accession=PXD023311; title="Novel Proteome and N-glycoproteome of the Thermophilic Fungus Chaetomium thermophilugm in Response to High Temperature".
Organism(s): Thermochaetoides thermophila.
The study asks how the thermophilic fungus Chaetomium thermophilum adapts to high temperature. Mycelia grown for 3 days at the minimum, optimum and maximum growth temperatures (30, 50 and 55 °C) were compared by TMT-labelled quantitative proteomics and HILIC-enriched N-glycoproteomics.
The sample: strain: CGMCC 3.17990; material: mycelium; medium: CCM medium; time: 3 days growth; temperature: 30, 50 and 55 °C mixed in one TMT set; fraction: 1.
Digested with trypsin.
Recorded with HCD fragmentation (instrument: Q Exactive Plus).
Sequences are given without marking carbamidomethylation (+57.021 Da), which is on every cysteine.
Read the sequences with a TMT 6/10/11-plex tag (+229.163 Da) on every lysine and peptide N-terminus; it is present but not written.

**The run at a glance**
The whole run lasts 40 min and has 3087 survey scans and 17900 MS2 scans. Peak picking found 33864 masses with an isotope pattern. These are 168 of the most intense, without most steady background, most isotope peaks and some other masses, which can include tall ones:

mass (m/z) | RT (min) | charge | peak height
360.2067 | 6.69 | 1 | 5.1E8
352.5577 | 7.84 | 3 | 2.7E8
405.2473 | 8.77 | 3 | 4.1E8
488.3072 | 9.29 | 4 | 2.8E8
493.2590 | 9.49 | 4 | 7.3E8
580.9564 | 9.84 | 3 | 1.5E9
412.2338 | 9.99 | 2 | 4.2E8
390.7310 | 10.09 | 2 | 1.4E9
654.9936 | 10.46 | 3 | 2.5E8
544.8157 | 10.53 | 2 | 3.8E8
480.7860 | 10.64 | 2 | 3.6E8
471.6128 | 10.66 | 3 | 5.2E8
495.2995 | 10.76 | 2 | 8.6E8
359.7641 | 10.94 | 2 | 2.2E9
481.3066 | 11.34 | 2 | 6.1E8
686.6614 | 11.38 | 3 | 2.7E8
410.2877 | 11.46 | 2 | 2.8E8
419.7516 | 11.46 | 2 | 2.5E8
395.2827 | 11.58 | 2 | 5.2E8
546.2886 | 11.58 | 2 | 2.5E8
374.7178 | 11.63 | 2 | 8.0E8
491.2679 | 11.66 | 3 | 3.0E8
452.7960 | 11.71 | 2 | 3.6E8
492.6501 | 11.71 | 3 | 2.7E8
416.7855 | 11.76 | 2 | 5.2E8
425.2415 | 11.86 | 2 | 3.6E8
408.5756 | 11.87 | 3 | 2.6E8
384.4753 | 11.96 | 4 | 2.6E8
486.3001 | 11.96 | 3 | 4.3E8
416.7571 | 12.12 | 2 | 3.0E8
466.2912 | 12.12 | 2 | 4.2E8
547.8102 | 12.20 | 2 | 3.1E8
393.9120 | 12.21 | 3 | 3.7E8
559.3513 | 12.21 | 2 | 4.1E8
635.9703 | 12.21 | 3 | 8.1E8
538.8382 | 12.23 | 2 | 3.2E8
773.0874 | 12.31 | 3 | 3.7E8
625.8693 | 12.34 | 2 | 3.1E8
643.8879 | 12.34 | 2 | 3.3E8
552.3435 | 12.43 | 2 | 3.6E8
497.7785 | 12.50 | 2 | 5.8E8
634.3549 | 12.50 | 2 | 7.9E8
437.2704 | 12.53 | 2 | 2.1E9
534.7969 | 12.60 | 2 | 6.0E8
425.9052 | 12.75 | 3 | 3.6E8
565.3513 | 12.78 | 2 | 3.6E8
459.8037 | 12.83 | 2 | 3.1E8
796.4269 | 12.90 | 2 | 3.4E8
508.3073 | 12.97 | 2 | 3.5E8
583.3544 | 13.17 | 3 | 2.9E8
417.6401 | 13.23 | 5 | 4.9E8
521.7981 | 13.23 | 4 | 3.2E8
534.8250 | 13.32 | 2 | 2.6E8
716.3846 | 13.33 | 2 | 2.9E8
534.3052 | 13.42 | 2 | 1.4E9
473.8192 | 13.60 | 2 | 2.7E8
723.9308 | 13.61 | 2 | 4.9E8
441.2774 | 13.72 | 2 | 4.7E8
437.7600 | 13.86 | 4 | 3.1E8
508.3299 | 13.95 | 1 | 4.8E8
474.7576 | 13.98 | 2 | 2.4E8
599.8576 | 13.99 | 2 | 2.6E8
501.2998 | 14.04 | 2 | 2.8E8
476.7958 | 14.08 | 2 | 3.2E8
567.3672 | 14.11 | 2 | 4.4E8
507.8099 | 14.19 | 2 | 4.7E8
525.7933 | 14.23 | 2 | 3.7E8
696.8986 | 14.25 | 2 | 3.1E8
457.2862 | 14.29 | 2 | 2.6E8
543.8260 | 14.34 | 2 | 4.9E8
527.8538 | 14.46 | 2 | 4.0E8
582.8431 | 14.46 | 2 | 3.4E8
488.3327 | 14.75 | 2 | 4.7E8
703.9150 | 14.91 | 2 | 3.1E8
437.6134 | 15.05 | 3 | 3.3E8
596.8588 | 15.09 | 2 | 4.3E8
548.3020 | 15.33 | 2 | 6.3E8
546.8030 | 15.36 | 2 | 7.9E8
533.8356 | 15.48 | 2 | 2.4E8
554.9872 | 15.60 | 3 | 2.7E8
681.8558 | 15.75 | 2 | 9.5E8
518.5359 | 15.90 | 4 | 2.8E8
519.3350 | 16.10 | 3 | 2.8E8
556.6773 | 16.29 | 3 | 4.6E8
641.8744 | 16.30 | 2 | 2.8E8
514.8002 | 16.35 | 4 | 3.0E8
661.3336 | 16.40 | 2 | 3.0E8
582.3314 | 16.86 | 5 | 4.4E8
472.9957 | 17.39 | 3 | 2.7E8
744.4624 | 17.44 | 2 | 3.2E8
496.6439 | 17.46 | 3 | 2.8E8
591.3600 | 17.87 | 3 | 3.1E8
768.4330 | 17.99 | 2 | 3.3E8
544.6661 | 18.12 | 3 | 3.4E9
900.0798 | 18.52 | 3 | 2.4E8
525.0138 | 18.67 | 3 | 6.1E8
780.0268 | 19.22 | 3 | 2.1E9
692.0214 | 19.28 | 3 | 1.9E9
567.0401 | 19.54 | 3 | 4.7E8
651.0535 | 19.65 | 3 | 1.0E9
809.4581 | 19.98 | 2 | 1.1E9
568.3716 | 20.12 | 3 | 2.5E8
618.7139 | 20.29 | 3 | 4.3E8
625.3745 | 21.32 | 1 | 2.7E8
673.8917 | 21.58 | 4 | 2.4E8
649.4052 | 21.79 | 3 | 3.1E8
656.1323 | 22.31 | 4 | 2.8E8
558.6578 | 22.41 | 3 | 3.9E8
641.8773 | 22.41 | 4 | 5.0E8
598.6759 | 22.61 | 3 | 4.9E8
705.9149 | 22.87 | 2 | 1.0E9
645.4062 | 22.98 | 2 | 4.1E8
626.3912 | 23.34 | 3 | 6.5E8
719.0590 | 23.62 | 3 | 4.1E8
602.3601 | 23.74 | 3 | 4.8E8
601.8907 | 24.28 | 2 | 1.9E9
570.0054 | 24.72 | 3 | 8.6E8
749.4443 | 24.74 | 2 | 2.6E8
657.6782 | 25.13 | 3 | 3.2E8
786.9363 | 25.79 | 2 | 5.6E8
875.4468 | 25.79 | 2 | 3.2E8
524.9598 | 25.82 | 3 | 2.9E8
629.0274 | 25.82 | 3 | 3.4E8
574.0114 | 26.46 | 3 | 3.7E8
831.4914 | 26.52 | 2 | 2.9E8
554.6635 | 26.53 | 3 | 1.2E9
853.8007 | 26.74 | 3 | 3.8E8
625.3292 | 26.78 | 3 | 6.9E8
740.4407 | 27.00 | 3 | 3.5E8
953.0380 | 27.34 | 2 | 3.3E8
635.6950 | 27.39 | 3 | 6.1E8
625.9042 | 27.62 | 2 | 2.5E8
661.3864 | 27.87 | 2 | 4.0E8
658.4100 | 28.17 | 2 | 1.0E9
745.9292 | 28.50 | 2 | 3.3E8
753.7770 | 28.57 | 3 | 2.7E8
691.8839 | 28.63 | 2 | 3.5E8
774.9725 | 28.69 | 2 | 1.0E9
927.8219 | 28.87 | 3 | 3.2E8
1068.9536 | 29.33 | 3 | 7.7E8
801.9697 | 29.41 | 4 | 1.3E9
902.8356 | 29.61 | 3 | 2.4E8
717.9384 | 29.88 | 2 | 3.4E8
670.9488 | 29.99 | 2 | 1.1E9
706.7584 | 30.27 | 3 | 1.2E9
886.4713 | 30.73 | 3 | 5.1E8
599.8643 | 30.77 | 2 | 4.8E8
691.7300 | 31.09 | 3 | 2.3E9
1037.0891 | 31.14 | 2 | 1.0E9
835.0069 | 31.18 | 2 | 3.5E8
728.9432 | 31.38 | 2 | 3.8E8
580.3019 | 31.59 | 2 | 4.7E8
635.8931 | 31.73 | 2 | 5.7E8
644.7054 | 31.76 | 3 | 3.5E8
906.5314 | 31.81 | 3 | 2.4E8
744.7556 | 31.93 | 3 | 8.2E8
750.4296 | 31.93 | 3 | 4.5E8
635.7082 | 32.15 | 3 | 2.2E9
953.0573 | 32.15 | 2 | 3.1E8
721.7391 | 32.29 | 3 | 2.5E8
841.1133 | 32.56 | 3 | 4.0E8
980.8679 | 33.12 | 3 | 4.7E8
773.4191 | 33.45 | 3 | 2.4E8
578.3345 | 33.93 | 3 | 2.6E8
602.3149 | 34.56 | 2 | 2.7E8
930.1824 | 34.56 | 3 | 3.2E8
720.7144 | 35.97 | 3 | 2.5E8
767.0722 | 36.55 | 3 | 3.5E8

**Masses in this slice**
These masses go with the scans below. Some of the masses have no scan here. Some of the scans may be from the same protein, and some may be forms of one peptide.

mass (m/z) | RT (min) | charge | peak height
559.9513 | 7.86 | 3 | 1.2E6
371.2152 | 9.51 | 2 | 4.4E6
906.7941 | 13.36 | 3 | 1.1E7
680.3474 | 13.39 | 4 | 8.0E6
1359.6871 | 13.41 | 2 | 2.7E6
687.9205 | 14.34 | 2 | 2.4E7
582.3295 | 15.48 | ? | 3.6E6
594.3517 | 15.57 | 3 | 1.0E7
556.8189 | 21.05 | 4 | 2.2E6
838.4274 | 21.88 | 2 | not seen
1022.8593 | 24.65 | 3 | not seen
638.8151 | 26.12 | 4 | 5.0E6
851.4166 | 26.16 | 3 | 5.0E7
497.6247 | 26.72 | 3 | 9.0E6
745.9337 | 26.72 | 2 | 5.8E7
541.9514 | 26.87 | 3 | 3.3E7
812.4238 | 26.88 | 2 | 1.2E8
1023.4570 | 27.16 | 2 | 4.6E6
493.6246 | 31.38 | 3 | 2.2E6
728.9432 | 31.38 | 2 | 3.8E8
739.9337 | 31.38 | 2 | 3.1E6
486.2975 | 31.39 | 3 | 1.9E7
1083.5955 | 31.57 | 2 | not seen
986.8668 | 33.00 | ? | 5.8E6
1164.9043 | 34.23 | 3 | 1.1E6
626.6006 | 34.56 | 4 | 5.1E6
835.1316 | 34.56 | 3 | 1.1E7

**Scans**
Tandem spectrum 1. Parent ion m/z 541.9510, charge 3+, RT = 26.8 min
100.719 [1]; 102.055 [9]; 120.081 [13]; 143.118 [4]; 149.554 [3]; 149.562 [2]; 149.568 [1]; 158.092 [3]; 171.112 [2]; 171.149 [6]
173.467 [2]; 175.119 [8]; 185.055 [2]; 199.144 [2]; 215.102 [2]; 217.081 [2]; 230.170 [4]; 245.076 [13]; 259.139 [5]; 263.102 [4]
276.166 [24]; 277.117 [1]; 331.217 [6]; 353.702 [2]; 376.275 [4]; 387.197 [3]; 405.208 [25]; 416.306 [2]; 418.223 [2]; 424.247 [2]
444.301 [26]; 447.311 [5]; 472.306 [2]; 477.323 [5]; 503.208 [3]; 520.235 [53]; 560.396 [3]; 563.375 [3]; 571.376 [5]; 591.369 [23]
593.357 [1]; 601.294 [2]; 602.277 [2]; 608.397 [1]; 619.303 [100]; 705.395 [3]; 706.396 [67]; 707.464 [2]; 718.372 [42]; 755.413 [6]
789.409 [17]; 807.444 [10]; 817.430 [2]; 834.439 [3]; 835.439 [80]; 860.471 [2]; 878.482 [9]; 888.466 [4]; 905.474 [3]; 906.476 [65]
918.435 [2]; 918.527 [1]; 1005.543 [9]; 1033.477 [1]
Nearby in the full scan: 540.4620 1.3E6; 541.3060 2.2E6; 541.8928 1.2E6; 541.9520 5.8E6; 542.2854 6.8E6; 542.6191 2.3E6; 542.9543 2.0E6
Peptide call: TLFDEAVVDETR (high)
Protein: Thioredoxin-like fold domain-containing protein (CTHT_0055090, G0SBX0, Chaetomium thermophilum)
Ion assignments:
y1	175.119
y2	276.166
y3	405.208
y4	520.235
y5	619.303
y6	718.372
y7	789.409
y9	1033.477
b1	331.217
b2	444.301
b3	591.369
b4	706.396
b5	835.439
b6	906.476
b7	1005.543
y1-NH3	158.092
y2-NH3	259.139
y3-H2O	387.197
y4-NH3	503.208
y5-H2O	601.294
y5-NH3	602.277
b5-H2O	817.430
b6-H2O	888.466
a2	416.306
a3	563.375
a5	807.444
a6	878.482
int. AV-CO	143.118
int. AV	171.112
int. VV-CO	171.149
int. VV	199.144
int. VD	215.102
int. DE-CO	217.081
int. DE	245.076
int. FD	263.102
immonium E	102.055
immonium F	120.081
whole tag	230.170

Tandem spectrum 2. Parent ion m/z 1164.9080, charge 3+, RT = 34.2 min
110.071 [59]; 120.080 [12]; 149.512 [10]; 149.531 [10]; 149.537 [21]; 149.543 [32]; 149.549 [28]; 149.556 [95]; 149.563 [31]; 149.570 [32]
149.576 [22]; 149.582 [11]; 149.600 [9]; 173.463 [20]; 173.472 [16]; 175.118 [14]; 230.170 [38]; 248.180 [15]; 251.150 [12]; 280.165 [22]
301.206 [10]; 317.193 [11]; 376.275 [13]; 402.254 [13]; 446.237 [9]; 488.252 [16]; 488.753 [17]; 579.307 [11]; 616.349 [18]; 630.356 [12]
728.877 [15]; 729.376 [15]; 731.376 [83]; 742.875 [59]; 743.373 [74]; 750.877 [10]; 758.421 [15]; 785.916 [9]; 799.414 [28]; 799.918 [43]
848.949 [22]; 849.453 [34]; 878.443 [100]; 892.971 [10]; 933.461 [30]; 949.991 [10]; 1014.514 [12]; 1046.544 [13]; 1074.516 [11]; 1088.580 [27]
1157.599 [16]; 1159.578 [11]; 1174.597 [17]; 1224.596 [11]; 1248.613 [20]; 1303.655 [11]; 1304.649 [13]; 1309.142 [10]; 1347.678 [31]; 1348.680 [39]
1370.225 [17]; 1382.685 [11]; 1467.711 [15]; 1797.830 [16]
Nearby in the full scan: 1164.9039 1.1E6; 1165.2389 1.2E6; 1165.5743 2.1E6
Peptide call: ATVDDFPLCVHLVSNEYEQLSSEALEAAR (high)
Protein: 60S ribosomal protein L10-like protein (CTHT_0063830, G0SEI1, Chaetomium thermophilum)
Ion assignments:
y1	175.118
y3	317.193
y4	446.237
y5++	280.165
y6	630.356
y9	933.461
y10	1046.544
y11	1174.597
y12	1303.655
b1	301.206
b2	402.254
b4	616.349
b5	731.376
b6	878.443
b8	1088.580
b9	1248.613
b10	1347.678
b11++	742.875
b12++	799.414
b13++	848.949
b24++	1467.711
int. HL	251.150
immonium H	110.071
immonium F	120.080
whole tag	230.170
b11++ isotope	743.373
b12++ isotope	799.918
b13++ isotope	849.453
y12 isotope	1304.649
b10 isotope	1348.680

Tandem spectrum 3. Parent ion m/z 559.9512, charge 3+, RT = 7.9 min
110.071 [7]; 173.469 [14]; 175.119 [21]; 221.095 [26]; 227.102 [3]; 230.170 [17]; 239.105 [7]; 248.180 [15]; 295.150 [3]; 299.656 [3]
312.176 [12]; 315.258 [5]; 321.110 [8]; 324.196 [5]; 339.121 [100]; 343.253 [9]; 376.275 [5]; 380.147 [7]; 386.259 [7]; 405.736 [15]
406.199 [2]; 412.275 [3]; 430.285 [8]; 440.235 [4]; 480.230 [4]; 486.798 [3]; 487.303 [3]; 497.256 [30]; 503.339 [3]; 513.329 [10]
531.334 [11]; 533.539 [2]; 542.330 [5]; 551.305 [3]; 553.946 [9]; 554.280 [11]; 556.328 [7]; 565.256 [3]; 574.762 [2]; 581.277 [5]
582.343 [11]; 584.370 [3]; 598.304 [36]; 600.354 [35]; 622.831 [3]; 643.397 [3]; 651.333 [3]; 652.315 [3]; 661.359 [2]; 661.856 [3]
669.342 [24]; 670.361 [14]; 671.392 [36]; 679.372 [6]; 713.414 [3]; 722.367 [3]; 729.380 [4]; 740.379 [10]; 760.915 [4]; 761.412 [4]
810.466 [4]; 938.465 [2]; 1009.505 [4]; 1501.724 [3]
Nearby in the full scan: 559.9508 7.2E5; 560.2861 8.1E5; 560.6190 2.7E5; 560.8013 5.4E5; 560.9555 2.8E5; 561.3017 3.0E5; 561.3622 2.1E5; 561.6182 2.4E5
Peptide call: unassigned

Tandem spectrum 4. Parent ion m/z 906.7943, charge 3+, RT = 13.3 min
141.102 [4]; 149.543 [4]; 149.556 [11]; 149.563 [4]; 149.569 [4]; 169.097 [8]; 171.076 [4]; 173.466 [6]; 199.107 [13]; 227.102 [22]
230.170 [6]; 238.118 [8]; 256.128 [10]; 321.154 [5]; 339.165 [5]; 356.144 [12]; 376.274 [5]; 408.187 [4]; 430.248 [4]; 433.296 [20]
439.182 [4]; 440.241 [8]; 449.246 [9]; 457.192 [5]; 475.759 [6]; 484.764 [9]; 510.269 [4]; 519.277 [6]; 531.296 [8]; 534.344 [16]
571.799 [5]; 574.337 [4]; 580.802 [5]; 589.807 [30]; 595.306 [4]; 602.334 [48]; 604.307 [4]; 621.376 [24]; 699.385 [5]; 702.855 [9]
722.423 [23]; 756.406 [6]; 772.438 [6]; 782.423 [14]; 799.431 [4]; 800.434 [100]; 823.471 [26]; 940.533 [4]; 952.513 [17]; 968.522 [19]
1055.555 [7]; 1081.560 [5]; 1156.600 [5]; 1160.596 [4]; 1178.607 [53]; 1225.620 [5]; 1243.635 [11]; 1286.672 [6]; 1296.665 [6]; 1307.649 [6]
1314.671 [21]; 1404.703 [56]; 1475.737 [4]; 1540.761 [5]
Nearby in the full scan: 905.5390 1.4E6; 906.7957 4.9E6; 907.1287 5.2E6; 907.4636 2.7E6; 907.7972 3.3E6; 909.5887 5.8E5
Peptide call: AETAPTPASTSAPEPEETTSTGK (high)
Protein: Dihydrolipoyllysine-residue acetyltransferase component of pyruvate dehydrogenase complex, mitochondrial (CTHT_0032020, G0S4X6, Chaetomium thermophilum)
Ion assignments:
y1	376.274
y2	433.296
y3	534.344
y4	621.376
y5	722.423
y6	823.471
y7	952.513
y8	1081.560
y9	1178.607
y9++	589.807
y10	1307.649
y11	1404.703
y11++	702.855
y12	1475.737
b2	430.248
b3	531.296
b4	602.334
b5	699.385
b6	800.434
b8	968.522
b9	1055.555
b10	1156.600
b11	1243.635
b12	1314.671
b14	1540.761
y9-H2O	1160.596
y9-H2O++	580.802
b6-H2O	782.423
b11-H2O	1225.620
b12-H2O	1296.665
a4	574.337
a6	772.438
a8	940.533
a12	1286.672
int. AP-CO	141.102
int. AP	169.097
int. PT	199.107
int. PE	227.102
int. PAS-H2O	238.118
int. PAS	256.128
int. EPE	356.144
int. PEET	457.192
whole tag	230.170

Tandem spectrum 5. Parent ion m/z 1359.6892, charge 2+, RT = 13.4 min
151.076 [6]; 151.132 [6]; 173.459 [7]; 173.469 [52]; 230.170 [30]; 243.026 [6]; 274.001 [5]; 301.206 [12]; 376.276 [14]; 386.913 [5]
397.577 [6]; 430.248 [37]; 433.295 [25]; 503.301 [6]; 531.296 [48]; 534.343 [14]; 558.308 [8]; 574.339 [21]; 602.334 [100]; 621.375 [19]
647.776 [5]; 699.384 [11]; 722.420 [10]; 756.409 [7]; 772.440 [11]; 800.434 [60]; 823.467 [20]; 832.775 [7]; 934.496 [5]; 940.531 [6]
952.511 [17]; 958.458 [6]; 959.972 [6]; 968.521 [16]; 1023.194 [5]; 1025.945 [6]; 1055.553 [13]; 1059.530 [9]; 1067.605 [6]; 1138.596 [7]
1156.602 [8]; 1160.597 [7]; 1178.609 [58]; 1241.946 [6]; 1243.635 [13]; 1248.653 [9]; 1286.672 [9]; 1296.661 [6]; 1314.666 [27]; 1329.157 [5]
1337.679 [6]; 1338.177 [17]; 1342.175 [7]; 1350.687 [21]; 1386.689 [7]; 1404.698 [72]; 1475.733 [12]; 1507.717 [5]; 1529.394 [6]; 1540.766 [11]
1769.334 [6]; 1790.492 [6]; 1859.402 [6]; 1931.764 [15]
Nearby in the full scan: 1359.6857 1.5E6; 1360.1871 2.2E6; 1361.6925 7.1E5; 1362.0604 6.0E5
The same neutral mass as scan 4, at another charge and at about the same time. Recurring here: scan 4's y3, y4, y5, y6, y7, y9, y11 and y12.
Peptide call: AETAPTPASTSAPEPEETTSTGK (high)
Protein: Dihydrolipoyllysine-residue acetyltransferase component of pyruvate dehydrogenase complex, mitochondrial (CTHT_0032020, G0S4X6, Chaetomium thermophilum)
Ion assignments:
y1	376.276
y2	433.295
y3	534.343
y4	621.375
y5	722.420
y6	823.467
y7	952.511
y9	1178.609
y11	1404.698
y12	1475.733
y17++	959.972
b1	301.206
b2	430.248
b3	531.296
b4	602.334
b5	699.384
b6	800.434
b8	968.521
b9	1055.553
b10	1156.602
b11	1243.635
b12	1314.666
b14	1540.766
y7-H2O	934.496
y9-H2O	1160.597
y11-H2O	1386.689
b10-H2O	1138.596
b12-H2O	1296.661
a3	503.301
a4	574.339
a6	772.440
a8	940.531
a12	1286.672
prec-H2O++	1350.687
whole tag	230.170

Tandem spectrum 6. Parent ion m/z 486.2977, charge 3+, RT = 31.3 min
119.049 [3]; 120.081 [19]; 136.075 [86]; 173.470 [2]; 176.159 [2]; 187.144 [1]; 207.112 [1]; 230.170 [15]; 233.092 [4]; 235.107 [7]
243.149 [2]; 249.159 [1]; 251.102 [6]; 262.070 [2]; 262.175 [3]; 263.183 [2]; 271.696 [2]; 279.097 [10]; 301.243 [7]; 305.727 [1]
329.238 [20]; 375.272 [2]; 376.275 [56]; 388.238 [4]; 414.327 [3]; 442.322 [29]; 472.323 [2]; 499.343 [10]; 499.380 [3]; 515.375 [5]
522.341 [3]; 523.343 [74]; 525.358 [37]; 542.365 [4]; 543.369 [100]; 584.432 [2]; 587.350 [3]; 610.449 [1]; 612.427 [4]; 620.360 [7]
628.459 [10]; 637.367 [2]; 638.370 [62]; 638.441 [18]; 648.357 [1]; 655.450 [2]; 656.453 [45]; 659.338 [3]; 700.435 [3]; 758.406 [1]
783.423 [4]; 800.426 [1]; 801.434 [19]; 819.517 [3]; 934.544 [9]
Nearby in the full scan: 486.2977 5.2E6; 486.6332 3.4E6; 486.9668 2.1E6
Peptide call: VITIYDFK (high)
Protein: Putative chaperone binding protein (CTHT_0043630, G0S8W2, Chaetomium thermophilum)
Ion assignments:
y1	376.275
y2	523.343
y2++	262.175
y3	638.370
y4	801.434
b1	329.238
b2	442.322
b3	543.369
b4	656.453
b5	819.517
b6	934.544
y3-H2O	620.360
y4-H2O	783.423
b3-H2O	525.358
b4-H2O	638.441
a1	301.243
a2	414.327
a3	515.375
a4	628.459
int. YD-CO	251.102
int. YD	279.097
immonium F	120.081
immonium Y	136.075
whole tag	230.170

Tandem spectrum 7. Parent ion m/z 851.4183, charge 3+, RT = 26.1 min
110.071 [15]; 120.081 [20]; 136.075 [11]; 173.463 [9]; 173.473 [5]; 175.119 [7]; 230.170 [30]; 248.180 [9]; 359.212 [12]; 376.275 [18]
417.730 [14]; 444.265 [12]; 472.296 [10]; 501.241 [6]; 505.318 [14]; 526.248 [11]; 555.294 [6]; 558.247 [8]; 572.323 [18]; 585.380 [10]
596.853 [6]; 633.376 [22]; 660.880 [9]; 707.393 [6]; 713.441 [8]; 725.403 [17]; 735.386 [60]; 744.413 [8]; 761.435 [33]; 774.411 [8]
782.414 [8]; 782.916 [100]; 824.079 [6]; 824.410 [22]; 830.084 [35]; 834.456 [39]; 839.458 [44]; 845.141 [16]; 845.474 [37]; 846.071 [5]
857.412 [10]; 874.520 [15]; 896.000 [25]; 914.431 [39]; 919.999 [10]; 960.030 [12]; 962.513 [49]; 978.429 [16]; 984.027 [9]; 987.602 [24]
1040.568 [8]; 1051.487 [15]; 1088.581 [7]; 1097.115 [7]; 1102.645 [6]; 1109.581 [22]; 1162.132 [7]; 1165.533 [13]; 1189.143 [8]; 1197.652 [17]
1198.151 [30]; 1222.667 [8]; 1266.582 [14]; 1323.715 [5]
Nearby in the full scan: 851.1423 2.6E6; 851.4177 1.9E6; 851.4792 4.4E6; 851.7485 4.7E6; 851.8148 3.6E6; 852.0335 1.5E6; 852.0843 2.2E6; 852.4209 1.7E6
Peptide call: VDGAYVQFLTNHGNLEENM[+15.9949]R (high)
Protein: 60S ribosomal protein L10-like protein (CTHT_0063830, G0SEI1, Chaetomium thermophilum)
Ion assignments:
y1	175.119
y8	978.429
y9++	558.247
b2	444.265
b4	572.323
b5	735.386
b6	834.456
b7	962.513
b8	1109.581
b9	1222.667
b10	1323.715
y4-CH4SO	501.241
y7-CH4SO	857.412
y8-CH4SO	914.431
y9-CH4SO	1051.487
y9-CH4SO++	526.248
y10-CH4SO	1165.533
y11-CH4SO	1266.582
a5	707.393
prec-CH4SO+++	830.084
immonium H	110.071
immonium F	120.081
immonium Y	136.075
whole tag	230.170

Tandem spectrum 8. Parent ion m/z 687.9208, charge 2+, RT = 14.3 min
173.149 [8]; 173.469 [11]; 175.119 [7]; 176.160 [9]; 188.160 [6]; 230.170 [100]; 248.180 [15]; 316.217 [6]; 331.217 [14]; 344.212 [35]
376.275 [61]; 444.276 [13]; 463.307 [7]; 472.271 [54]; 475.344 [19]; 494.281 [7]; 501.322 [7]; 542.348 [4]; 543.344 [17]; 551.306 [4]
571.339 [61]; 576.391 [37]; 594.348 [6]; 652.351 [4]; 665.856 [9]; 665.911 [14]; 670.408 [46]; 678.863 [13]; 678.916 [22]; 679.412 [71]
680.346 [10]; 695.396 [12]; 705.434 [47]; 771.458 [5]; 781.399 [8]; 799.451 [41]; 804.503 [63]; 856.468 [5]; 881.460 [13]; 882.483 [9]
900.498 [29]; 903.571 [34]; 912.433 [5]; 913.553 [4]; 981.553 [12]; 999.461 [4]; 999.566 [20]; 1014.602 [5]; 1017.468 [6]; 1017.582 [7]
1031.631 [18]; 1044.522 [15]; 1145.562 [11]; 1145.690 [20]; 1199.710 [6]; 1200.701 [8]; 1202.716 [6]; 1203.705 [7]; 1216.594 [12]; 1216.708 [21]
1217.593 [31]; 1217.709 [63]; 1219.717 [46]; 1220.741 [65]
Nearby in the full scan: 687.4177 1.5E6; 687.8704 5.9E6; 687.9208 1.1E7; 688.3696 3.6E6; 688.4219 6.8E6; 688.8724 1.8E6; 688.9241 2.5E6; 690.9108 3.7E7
Peptide call: NQVVETVK (high)
Protein: RNA binding protein (CTHT_0023360, G0S4S5, Chaetomium thermophilum)
Ion assignments:
y1	376.275
y2	475.344
y3	576.391
y4	705.434
y5	804.503
y6	903.571
y7	1031.631
b1	344.212
b2	472.271
b3	571.339
b4	670.408
b5	799.451
b6	900.498
b7	999.566
y7-NH3	1014.602
b6-H2O	882.483
b7-H2O	981.553
a1	316.217
a2	444.276
a3	543.344
a5	771.458
prec-H2O++	678.916
prec-NH3++	679.412
whole tag	230.170
Likely also present: TYGETMSK, 2+, precursor 687.87. Ions: y2 463.307, b2 494.281, b3 551.306, y3 594.348, b4 680.346, y4 695.396, y6 881.460, b6 912.433, b7 999.461, y7 1044.522

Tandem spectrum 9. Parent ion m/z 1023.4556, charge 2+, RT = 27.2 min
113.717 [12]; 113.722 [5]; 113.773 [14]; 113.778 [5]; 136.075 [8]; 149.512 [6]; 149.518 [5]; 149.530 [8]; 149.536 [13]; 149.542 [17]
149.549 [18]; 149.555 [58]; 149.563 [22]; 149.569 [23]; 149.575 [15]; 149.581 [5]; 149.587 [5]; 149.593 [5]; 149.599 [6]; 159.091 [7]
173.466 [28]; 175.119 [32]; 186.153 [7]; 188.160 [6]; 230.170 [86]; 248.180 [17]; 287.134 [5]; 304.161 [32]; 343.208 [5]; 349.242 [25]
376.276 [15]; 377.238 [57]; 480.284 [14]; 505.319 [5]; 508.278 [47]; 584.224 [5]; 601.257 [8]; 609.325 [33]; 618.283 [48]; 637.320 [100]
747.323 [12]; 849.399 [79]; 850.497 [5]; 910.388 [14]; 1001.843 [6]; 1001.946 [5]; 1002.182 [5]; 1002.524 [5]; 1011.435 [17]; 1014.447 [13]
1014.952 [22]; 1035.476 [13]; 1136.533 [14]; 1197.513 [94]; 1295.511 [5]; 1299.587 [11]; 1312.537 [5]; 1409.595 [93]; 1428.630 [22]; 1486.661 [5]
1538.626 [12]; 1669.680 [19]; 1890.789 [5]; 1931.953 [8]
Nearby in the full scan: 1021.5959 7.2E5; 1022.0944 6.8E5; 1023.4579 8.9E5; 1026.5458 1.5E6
Peptide call: FMEPDWTYEGQEER (high)
Protein: nicotinate phosphoribosyltransferase (CTHT_0058370, G0SCT6, Chaetomium thermophilum)
Ion assignments:
y1	175.119
y2	304.161
y5	618.283
y6	747.323
y7	910.388
y8	1011.435
y9	1197.513
y10	1312.537
y11	1409.595
y12	1538.626
y13	1669.680
b1	377.238
b2	508.278
b3	637.320
b5	849.399
b6	1035.476
b7	1136.533
b8	1299.587
b9	1428.630
y2-NH3	287.134
y5-NH3	601.257
y10-NH3	1295.511
a1	349.242
a2	480.284
a3	609.325
prec-H2O++	1014.447
prec-NH3++	1014.952
immonium Y	136.075
immonium W	159.091
whole tag	230.170

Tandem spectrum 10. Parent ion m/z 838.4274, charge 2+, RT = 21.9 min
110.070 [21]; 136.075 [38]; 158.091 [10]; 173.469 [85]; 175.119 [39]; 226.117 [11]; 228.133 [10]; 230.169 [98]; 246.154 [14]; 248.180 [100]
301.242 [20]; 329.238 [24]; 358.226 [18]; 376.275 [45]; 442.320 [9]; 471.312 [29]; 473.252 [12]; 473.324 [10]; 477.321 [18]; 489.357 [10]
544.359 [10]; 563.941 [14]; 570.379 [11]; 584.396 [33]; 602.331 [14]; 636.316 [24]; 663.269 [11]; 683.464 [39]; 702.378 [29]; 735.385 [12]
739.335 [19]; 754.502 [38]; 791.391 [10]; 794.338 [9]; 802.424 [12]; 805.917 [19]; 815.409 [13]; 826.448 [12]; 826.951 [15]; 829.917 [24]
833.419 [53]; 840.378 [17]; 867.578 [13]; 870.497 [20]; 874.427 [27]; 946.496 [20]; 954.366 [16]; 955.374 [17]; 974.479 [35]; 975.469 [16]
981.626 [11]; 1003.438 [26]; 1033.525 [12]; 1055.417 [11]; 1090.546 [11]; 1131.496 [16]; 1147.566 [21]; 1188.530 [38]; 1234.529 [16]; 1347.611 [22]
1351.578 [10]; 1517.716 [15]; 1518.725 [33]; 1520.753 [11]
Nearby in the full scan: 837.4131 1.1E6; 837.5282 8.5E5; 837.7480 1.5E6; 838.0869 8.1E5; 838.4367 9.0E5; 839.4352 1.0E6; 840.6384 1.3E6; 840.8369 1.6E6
Peptide call: VINMDGDVEVAQ[+0.9840]R (low)
Protein: Putative chaperone binding protein (CTHT_0043630, G0S8W2, Chaetomium thermophilum), if the peptide is right
Ion assignments:
y1	175.119
y6	702.378
y8	874.427
y11	1234.529
y12	1347.611
b1	329.238
b2	442.320
b5	802.424
b7	974.479
y1-NH3	158.091
a1	301.242
prec-NH3++	829.917
whole tag	230.169

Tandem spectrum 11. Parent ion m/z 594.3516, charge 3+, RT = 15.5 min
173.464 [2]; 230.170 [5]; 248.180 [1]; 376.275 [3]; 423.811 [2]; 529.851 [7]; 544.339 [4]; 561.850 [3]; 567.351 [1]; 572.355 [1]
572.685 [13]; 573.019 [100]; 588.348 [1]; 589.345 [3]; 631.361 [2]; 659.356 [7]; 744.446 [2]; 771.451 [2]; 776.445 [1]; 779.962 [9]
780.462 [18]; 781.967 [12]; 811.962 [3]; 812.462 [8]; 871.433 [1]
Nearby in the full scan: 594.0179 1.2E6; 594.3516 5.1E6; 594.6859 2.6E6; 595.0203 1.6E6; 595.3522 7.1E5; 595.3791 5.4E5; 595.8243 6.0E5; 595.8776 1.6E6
Peptide call: GGSLDM[+15.9949]EIKK (fairly high)
Protein: Carbon-sulfur lyase-like protein (CTHT_0051380, G0SDD3, Chaetomium thermophilum)
Ion assignments:
y1	376.275
y3++	423.811
y5++	561.850
b5	659.356
y5-CH4SO++	529.851
b7-CH4SO	871.433
a5	631.361
prec-CH4SO+++	573.019
prec-H2O+++	588.348
whole tag	230.170

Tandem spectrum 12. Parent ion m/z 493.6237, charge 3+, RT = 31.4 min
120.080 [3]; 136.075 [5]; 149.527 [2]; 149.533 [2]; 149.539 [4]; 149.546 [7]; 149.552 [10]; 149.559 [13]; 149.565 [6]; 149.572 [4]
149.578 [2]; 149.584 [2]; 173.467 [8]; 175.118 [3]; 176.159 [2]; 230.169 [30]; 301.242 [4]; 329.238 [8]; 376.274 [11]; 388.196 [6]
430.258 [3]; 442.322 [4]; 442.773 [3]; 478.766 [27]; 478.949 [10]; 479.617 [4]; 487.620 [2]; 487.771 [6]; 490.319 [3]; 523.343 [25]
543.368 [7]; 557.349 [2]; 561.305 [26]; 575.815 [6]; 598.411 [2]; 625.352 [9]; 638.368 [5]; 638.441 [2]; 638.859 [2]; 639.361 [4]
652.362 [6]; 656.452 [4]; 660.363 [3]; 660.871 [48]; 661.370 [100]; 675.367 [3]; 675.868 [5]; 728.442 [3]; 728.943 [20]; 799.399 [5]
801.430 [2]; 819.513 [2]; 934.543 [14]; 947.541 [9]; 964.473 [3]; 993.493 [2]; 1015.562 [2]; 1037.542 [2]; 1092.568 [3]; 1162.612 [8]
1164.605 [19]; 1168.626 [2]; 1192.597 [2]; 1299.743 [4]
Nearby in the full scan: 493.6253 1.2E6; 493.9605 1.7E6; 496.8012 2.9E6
Against scan 6, this peptide measures about 21.98 Da heavier. Recurring here: that scan's b1, b2, b3, b4, b5, y1 and y2.
Peptide call: VITIYDFK, carrying a sodium ion in place of a proton (+21.982 Da) at an undetermined site (fairly high)
Protein: Putative chaperone binding protein (CTHT_0043630, G0S8W2, Chaetomium thermophilum)
Ion assignments:
y1	376.274
y2	523.343
y6	1037.542
y7++	575.815
b1	329.238
b2	442.322
b3	543.368
b4	656.452
b5	819.513
b4-H2O	638.441
a1	301.242
prec-H2O+++	487.620
immonium F	120.080
immonium Y	136.075
whole tag	230.169

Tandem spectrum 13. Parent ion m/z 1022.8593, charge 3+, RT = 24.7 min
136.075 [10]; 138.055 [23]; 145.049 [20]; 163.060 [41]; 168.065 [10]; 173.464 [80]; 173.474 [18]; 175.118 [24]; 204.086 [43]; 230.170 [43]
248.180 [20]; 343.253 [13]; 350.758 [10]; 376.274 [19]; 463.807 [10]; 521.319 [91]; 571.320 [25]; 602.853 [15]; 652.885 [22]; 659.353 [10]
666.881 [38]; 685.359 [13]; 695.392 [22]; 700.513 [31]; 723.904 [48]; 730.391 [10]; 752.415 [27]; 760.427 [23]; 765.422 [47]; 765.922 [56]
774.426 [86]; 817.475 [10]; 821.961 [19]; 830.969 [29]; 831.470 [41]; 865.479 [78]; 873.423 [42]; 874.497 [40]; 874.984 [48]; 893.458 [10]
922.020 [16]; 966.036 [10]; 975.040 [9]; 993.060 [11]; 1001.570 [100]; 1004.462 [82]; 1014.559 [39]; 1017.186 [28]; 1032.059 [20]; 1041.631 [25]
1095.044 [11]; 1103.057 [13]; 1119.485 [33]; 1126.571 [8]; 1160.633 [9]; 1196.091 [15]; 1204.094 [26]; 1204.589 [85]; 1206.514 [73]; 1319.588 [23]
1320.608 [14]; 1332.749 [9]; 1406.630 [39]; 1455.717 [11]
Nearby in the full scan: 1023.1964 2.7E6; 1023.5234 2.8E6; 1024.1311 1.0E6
Peptide call: LKPEDYQGGTISISN[+0.9840]MGMNPAVER (high)
Protein: Dihydrolipoyllysine-residue acetyltransferase component of pyruvate dehydrogenase complex, mitochondrial (CTHT_0032020, G0S4X6, Chaetomium thermophilum)
Ion assignments:
y1	175.118
y5	571.320
y6	685.359
y8	873.423
y9	1004.462
y10	1119.485
y11	1206.514
y12	1319.588
y13	1406.630
b1	343.253
b2	700.513
b2++	350.758
b4++	463.807
b5	1041.631
b5++	521.319
b6++	602.853
b7	1332.749
b7++	666.881
b8++	695.392
b9++	723.904
b10++	774.426
b11++	830.969
b15++	1032.059
b10-H2O++	765.422
b10-NH3++	765.922
b11-H2O++	821.961
b12-H2O++	865.479
b13-H2O++	922.020
b14-NH3++	966.036
prec-NH3+++	1017.186
immonium Y	136.075
whole tag	230.170
b11++ isotope	831.470

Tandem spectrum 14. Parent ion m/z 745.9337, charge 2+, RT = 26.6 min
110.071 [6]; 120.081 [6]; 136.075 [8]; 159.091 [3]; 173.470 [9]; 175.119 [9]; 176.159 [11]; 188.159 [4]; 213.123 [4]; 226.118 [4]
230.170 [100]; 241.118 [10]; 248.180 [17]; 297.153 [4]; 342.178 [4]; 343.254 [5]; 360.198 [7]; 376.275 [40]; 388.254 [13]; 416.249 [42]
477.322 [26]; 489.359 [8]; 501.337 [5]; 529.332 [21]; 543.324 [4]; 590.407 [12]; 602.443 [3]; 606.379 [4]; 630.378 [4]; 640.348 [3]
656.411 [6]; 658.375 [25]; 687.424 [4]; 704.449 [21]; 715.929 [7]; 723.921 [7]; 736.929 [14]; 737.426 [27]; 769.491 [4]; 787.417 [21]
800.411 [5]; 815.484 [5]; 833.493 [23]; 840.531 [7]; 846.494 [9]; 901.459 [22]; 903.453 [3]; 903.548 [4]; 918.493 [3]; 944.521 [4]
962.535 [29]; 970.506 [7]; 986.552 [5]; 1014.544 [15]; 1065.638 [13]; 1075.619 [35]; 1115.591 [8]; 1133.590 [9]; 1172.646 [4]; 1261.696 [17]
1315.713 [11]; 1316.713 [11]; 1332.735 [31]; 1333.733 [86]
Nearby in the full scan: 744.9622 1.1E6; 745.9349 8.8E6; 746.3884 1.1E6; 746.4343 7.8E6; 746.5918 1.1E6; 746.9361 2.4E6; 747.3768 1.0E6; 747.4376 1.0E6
Peptide call: WLEENLTK (high)
Protein: Putative chaperone binding protein (CTHT_0043630, G0S8W2, Chaetomium thermophilum)
Ion assignments:
y1	376.275
y2	477.322
y3	590.407
y4	704.449
y5	833.493
y6	962.535
y7	1075.619
b1	416.249
b2	529.332
b3	658.375
b4	787.417
b5	901.459
b6	1014.544
b7	1115.591
y4-NH3	687.424
y5-H2O	815.484
y6-H2O	944.521
a1	388.254
a2	501.337
a3	630.378
a6	986.552
prec-H2O++	736.929
prec-NH3++	737.426
immonium W	159.091
whole tag	230.170

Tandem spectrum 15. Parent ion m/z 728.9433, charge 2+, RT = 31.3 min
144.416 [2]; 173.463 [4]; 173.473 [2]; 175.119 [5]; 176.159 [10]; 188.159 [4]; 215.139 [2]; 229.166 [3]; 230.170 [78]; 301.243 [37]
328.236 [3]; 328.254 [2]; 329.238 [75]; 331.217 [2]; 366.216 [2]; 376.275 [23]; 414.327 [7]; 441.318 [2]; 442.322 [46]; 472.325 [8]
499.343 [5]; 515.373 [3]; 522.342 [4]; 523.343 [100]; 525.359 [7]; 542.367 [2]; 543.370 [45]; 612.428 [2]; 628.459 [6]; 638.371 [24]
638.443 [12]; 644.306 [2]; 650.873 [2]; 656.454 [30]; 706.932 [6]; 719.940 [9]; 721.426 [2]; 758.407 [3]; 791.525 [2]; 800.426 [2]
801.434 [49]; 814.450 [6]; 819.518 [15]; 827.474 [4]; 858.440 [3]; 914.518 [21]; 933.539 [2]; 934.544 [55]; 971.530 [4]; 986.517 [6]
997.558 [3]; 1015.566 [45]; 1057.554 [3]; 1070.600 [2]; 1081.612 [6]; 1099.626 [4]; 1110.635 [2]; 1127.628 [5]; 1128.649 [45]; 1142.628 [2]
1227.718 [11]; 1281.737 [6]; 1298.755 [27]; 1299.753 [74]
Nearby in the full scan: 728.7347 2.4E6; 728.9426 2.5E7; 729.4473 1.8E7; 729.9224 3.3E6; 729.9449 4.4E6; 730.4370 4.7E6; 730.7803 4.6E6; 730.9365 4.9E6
The same neutral mass as scan 6, at another charge and at about the same time. Recurring here: scan 6's b3, b4, b5, b6, y1, y2, y3 and y4.
Peptide call: VITIYDFK (high)
Protein: Putative chaperone binding protein (CTHT_0043630, G0S8W2, Chaetomium thermophilum)
Ion assignments:
y1	376.275
y2	523.343
y3	638.371
y4	801.434
y5	914.518
y6	1015.566
y7	1128.649
b1	329.238
b2	442.322
b3	543.370
b4	656.454
b5	819.518
b6	934.544
b7	1081.612
y6-H2O	997.558
y7-H2O	1110.635
b3-H2O	525.359
b4-H2O	638.443
a1	301.243
a2	414.327
a3	515.373
a4	628.459
a5	791.525
prec-H2O++	719.940
int. IT	215.139
whole tag	230.170

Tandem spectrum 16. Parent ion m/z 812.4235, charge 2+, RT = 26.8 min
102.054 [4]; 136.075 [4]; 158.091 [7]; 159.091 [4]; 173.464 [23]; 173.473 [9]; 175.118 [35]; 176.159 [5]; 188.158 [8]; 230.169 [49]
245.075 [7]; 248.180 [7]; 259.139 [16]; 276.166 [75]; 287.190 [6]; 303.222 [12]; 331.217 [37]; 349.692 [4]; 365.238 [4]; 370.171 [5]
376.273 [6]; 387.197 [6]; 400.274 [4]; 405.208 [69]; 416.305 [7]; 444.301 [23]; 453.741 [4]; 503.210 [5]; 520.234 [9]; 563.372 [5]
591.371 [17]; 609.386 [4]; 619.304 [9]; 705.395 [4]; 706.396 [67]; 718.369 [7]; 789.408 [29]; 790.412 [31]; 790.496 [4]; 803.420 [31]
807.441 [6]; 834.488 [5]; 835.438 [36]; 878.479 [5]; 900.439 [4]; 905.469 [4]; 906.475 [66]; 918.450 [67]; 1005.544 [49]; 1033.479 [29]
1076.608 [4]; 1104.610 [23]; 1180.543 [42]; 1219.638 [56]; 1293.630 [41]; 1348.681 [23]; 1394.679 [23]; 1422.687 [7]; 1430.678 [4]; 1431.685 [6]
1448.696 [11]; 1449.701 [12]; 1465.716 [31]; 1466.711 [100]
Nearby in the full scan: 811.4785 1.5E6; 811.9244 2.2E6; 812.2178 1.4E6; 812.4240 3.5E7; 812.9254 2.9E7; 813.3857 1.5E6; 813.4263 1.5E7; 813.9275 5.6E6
Same neutral mass as scan 1, at another charge and at about the same time. Recurring here: scan 1's y1, y2, y3, y4, y5, y6, y7 and y9.
Peptide call: TLFDEAVVDETR (high)
Protein: Thioredoxin-like fold domain-containing protein (CTHT_0055090, G0SBX0, Chaetomium thermophilum)
Ion assignments:
y1	175.118
y2	276.166
y3	405.208
y4	520.234
y5	619.304
y6	718.369
y7	789.408
y8	918.450
y9	1033.479
y10	1180.543
y11	1293.630
b1	331.217
b2	444.301
b3	591.371
b4	706.396
b5	835.438
b6	906.475
b7	1005.544
b8	1104.610
b9	1219.638
b10	1348.681
y1-NH3	158.091
y2-NH3	259.139
y3-H2O	387.197
y4-NH3	503.210
y8-H2O	900.439
a1	303.222
a2	416.305
a3	563.372
a5	807.441
a6	878.479
prec-H2O++	803.420
int. DE	245.075
immonium E	102.054
whole tag	230.169

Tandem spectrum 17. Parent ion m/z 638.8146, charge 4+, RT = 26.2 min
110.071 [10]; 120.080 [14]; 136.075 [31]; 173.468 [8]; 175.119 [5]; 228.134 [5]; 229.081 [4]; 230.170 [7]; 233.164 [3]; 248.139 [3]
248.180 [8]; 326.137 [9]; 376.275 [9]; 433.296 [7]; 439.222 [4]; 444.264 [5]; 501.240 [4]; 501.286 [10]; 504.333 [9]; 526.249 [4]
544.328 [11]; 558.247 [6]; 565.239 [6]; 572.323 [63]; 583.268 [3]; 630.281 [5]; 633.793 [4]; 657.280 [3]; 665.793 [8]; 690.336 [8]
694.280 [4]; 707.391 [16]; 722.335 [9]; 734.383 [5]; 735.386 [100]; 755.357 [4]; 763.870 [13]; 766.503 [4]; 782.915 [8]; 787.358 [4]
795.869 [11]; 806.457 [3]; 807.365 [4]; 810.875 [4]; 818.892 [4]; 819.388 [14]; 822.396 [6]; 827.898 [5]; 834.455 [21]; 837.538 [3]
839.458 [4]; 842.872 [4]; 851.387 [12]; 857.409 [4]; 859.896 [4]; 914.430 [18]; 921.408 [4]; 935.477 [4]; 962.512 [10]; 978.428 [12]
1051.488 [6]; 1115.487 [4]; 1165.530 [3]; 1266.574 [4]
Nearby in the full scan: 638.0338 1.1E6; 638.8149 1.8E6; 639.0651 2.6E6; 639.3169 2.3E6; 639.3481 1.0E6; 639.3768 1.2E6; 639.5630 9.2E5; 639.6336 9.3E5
The same neutral mass as scan 7, at another charge and at about the same time. Shared peaks include that scan's b2, b4, b5, b6, b7, y1, y8 and y9++.
Peptide call: VDGAYVQFLTNHGNLEENM[+15.9949]R (high)
Protein: 60S ribosomal protein L10-like protein (CTHT_0063830, G0SEI1, Chaetomium thermophilum)
Ion assignments:
y1	175.119
y4	565.239
y5	694.280
y6	807.365
y7	921.408
y8	978.428
y9	1115.487
y9++	558.247
y11++	665.793
y12++	722.335
y13++	795.869
y14++	859.896
b2	444.264
b3	501.286
b4	572.323
b5	735.386
b6	834.455
b7	962.512
y4-CH4SO	501.240
y5-CH4SO	630.281
y7-CH4SO	857.409
y8-CH4SO	914.430
y9-CH4SO	1051.488
y9-CH4SO++	526.249
y10-CH4SO	1165.530
y11-CH4SO	1266.574
y11-CH4SO++	633.793
y11-NH3++	657.280
y12-CH4SO++	690.336
y13-CH4SO++	763.870
y13-NH3++	787.358
y14-CH4SO++	827.898
y14-NH3++	851.387
a4	544.328
a5	707.391
a6	806.457
int. VQ	228.134
immonium H	110.071
immonium F	120.080
immonium Y	136.075
whole tag	230.170

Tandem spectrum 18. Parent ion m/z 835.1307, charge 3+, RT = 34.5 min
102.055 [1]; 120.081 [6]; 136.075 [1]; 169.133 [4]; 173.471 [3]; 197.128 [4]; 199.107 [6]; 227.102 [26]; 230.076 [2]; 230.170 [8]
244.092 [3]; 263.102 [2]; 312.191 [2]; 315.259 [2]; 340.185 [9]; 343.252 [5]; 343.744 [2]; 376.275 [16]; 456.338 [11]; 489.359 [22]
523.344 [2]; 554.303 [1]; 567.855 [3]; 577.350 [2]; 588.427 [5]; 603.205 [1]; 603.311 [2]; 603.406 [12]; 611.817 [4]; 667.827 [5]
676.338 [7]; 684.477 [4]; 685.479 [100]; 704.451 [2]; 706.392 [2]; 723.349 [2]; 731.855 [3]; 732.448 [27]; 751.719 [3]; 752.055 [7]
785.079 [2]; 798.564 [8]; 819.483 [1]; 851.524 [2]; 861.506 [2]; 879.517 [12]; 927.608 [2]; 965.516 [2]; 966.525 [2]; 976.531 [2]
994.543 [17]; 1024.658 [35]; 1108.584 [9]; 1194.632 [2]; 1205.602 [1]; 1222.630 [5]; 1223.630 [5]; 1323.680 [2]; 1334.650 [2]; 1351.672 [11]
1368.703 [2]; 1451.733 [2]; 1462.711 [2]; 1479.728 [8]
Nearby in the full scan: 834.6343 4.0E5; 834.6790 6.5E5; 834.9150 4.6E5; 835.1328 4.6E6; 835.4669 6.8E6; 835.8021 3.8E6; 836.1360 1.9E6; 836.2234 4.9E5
Peptide call: ILFEFDNNEQPEIPVLK (high)
Protein: Endoplasmic oxidoreductin-1 (CTHT_0058530, G0SCV7, Chaetomium thermophilum)
Ion assignments:
y1	376.275
y2	489.359
y3	588.427
y4	685.479
y5	798.564
y6	927.608
y7	1024.658
b1	343.252
b2	456.338
b3	603.406
b4	732.448
b5	879.517
b6	994.543
b7	1108.584
b8	1222.630
b9	1351.672
b10	1479.728
y8-H2O++	567.855
b5-H2O	861.506
b6-H2O	976.531
b8-NH3	1205.602
b9-NH3	1334.650
b10-NH3	1462.711
a1	315.259
a4	704.451
a5	851.524
a8	1194.632
a9	1323.680
a10	1451.733
int. PV-CO	169.133
int. PV	197.128
int. PE-CO	199.107
int. PE	227.102
int. DN	230.076
int. NE	244.092
int. FD	263.102
int. PEI	340.185
immonium E	102.055
immonium F	120.081
whole tag	230.170
b8 isotope	1223.630

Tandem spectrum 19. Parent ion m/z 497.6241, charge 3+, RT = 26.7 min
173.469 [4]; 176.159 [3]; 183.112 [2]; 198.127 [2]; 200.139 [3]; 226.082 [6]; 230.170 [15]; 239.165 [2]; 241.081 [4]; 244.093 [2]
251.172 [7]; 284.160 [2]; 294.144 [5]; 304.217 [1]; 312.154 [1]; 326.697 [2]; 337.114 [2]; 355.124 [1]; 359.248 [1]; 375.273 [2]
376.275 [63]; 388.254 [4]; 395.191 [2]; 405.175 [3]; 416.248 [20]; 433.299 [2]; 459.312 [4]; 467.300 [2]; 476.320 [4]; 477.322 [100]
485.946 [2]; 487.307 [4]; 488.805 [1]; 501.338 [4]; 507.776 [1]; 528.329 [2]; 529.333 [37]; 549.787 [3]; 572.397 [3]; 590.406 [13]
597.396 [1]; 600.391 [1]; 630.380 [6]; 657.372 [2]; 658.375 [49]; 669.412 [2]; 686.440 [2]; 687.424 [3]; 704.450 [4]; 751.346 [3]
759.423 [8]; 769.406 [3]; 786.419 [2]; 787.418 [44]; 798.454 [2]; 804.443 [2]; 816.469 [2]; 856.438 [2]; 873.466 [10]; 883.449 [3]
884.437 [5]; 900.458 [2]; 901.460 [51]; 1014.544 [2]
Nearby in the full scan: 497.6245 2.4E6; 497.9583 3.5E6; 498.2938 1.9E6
Same neutral mass as scan 14, at another charge and at about the same time. Shared peaks include that scan's b3, b4, b5, b6, y1, y2, y3 and y4.
Peptide call: WLEENLTK (high)
Protein: Putative chaperone binding protein (CTHT_0043630, G0S8W2, Chaetomium thermophilum)
Ion assignments:
y1	376.275
y2	477.322
y2++	239.165
y3	590.406
y4	704.450
b1	416.248
b2	529.333
b3	658.375
b4	787.418
b5	901.460
b6	1014.544
y1-NH3	359.248
y2-H2O	459.312
y3-H2O	572.397
y4-H2O	686.440
y4-NH3	687.424
y5-NH3	816.469
b4-H2O	769.406
b5-H2O	883.449
b5-NH3	884.437
a1	388.254
a2	501.338
a3	630.380
a4	759.423
a5	873.466
int. EN-H2O	226.082
int. EN	244.093
whole tag	230.170

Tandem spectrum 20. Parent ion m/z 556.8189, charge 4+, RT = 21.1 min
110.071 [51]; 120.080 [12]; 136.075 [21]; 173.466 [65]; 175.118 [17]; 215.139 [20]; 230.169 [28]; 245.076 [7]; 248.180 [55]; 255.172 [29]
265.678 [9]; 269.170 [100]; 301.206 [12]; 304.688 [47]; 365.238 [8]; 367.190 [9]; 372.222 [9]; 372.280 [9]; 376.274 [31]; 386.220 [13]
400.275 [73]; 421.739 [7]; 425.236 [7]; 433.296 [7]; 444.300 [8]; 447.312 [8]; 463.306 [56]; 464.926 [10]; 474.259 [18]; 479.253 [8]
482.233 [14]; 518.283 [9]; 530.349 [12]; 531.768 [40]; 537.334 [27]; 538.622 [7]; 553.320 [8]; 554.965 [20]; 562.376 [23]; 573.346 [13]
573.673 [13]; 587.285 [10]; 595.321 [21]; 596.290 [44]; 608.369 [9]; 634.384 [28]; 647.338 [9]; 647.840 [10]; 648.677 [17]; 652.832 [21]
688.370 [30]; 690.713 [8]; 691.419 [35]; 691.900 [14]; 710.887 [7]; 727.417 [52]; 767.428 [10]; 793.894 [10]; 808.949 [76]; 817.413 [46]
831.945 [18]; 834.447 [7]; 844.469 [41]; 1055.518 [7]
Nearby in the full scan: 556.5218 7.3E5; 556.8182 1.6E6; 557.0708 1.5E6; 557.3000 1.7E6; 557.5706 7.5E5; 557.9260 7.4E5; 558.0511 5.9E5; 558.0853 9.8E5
Peptide call: no reliable match

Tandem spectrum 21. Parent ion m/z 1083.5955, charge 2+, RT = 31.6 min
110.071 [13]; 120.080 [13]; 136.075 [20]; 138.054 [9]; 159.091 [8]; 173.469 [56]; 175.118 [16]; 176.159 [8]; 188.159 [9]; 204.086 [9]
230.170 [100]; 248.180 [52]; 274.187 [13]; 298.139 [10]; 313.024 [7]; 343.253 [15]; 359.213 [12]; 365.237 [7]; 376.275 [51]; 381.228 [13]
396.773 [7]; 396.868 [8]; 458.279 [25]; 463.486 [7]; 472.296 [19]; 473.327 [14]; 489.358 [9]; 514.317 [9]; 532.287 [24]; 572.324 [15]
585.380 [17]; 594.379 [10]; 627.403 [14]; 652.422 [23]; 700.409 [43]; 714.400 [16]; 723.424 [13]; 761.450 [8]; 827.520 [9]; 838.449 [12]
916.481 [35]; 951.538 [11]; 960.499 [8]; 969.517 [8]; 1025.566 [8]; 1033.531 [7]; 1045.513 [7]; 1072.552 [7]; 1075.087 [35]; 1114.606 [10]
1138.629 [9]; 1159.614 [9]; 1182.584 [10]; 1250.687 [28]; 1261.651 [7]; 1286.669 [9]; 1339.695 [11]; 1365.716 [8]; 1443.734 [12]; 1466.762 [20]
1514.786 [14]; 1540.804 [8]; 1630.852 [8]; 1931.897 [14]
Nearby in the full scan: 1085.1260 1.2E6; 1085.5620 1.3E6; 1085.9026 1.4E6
Peptide call: LGNISLSNEELDYLK (fairly high)
Protein: nicotinate phosphoribosyltransferase (CTHT_0058370, G0SCT6, Chaetomium thermophilum)
Ion assignments:
y1	376.275
y2	489.358
y3	652.422
y7	1138.629
y9	1339.695
b1	343.253
b3	514.317
b4	627.403
b6	827.520
b10	1286.669
b12	1514.786
prec-NH3++	1075.087
immonium Y	136.075
whole tag	230.170

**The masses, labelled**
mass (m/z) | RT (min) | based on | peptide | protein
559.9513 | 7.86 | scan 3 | unknown | -
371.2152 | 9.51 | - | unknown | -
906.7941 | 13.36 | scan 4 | AETAPTPASTSAPEPEETTSTGK | CTHT_0032020
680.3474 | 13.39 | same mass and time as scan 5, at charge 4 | AETAPTPASTSAPEPEETTSTGK | CTHT_0032020
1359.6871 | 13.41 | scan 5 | AETAPTPASTSAPEPEETTSTGK | CTHT_0032020
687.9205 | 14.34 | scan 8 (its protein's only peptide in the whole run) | NQVVETVK | RNA binding protein (G0S4S5) (rests on one peptide)
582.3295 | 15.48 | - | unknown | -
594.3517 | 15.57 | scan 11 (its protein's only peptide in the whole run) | GGSLDM[+15.9949]EIKK | Carbon-sulfur lyase-like protein (G0SDD3) (rests on one peptide)
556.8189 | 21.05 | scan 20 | unknown | -
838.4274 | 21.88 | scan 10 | VINMDGDVEVAQ[+0.9840]R (uncertain) | Putative chaperone binding protein (G0S8W2), if the peptide is right
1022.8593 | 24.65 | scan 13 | LKPEDYQGGTISISN[+0.9840]MGMNPAVER | CTHT_0032020
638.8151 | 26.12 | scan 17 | VDGAYVQFLTNHGNLEENM[+15.9949]R | 60S ribosomal protein L10-like protein (G0SEI1)
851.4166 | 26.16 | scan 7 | VDGAYVQFLTNHGNLEENM[+15.9949]R | 60S ribosomal protein L10-like protein (G0SEI1)
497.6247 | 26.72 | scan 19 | WLEENLTK | Putative chaperone binding protein (G0S8W2)
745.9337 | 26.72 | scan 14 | WLEENLTK | Putative chaperone binding protein (G0S8W2)
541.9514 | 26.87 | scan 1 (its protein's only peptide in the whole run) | TLFDEAVVDETR | Thioredoxin-like fold domain-containing protein (G0SBX0) (rests on one peptide)
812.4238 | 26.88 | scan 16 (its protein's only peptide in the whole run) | TLFDEAVVDETR | Thioredoxin-like fold domain-containing protein (G0SBX0) (rests on one peptide)
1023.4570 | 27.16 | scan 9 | FMEPDWTYEGQEER | nicotinate phosphoribosyltransferase (G0SCT6)
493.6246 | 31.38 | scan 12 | VITIYDFK with a sodium ion in place of a proton (+21.982 Da); the site is not settled | Putative chaperone binding protein (G0S8W2)
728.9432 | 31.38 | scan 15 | VITIYDFK | Putative chaperone binding protein (G0S8W2)
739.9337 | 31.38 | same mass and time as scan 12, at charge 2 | VITIYDFK plus a sodium ion in place of a proton (+21.982 Da), site not determined | Putative chaperone binding protein (G0S8W2)
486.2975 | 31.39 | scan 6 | VITIYDFK | Putative chaperone binding protein (G0S8W2)
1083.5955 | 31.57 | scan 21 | LGNISLSNEELDYLK | nicotinate phosphoribosyltransferase (G0SCT6)
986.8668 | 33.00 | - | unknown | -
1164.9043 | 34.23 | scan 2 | ATVDDFPLCVHLVSNEYEQLSSEALEAAR | 60S ribosomal protein L10-like protein (G0SEI1)
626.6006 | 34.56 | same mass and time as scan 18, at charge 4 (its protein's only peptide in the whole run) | ILFEFDNNEQPEIPVLK | Endoplasmic oxidoreductin-1 (G0SCV7) (rests on one peptide)
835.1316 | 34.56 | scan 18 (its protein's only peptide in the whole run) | ILFEFDNNEQPEIPVLK | Endoplasmic oxidoreductin-1 (G0SCV7) (rests on one peptide)

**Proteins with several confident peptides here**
- Scans 2, 7 and 17: 2 peptides of 60S ribosomal protein L10-like protein (CTHT_0063830, G0SEI1, Chaetomium thermophilum). These scans cover residues 41-69 and 192-211 of its 219 residues.
- Scans 4, 5 and 13: 2 peptides of Dihydrolipoyllysine-residue acetyltransferase component of pyruvate dehydrogenase complex, mitochondrial (CTHT_0032020, G0S4X6, Chaetomium thermophilum). These scans cover residues 145-167 and 361-384 of its 459 residues.
- Scans 6, 12, 14, 15 and 19: 2 peptides of Putative chaperone binding protein (CTHT_0043630, G0S8W2, Chaetomium thermophilum). These scans cover residues 23-30 and 61-68 of its 654 residues. Scan 10 may belong here too.
- Scans 9 and 21: 2 peptides of nicotinate phosphoribosyltransferase (CTHT_0058370, G0SCT6, Chaetomium thermophilum). These scans cover residues 67-81 and 155-168 of its 484 residues.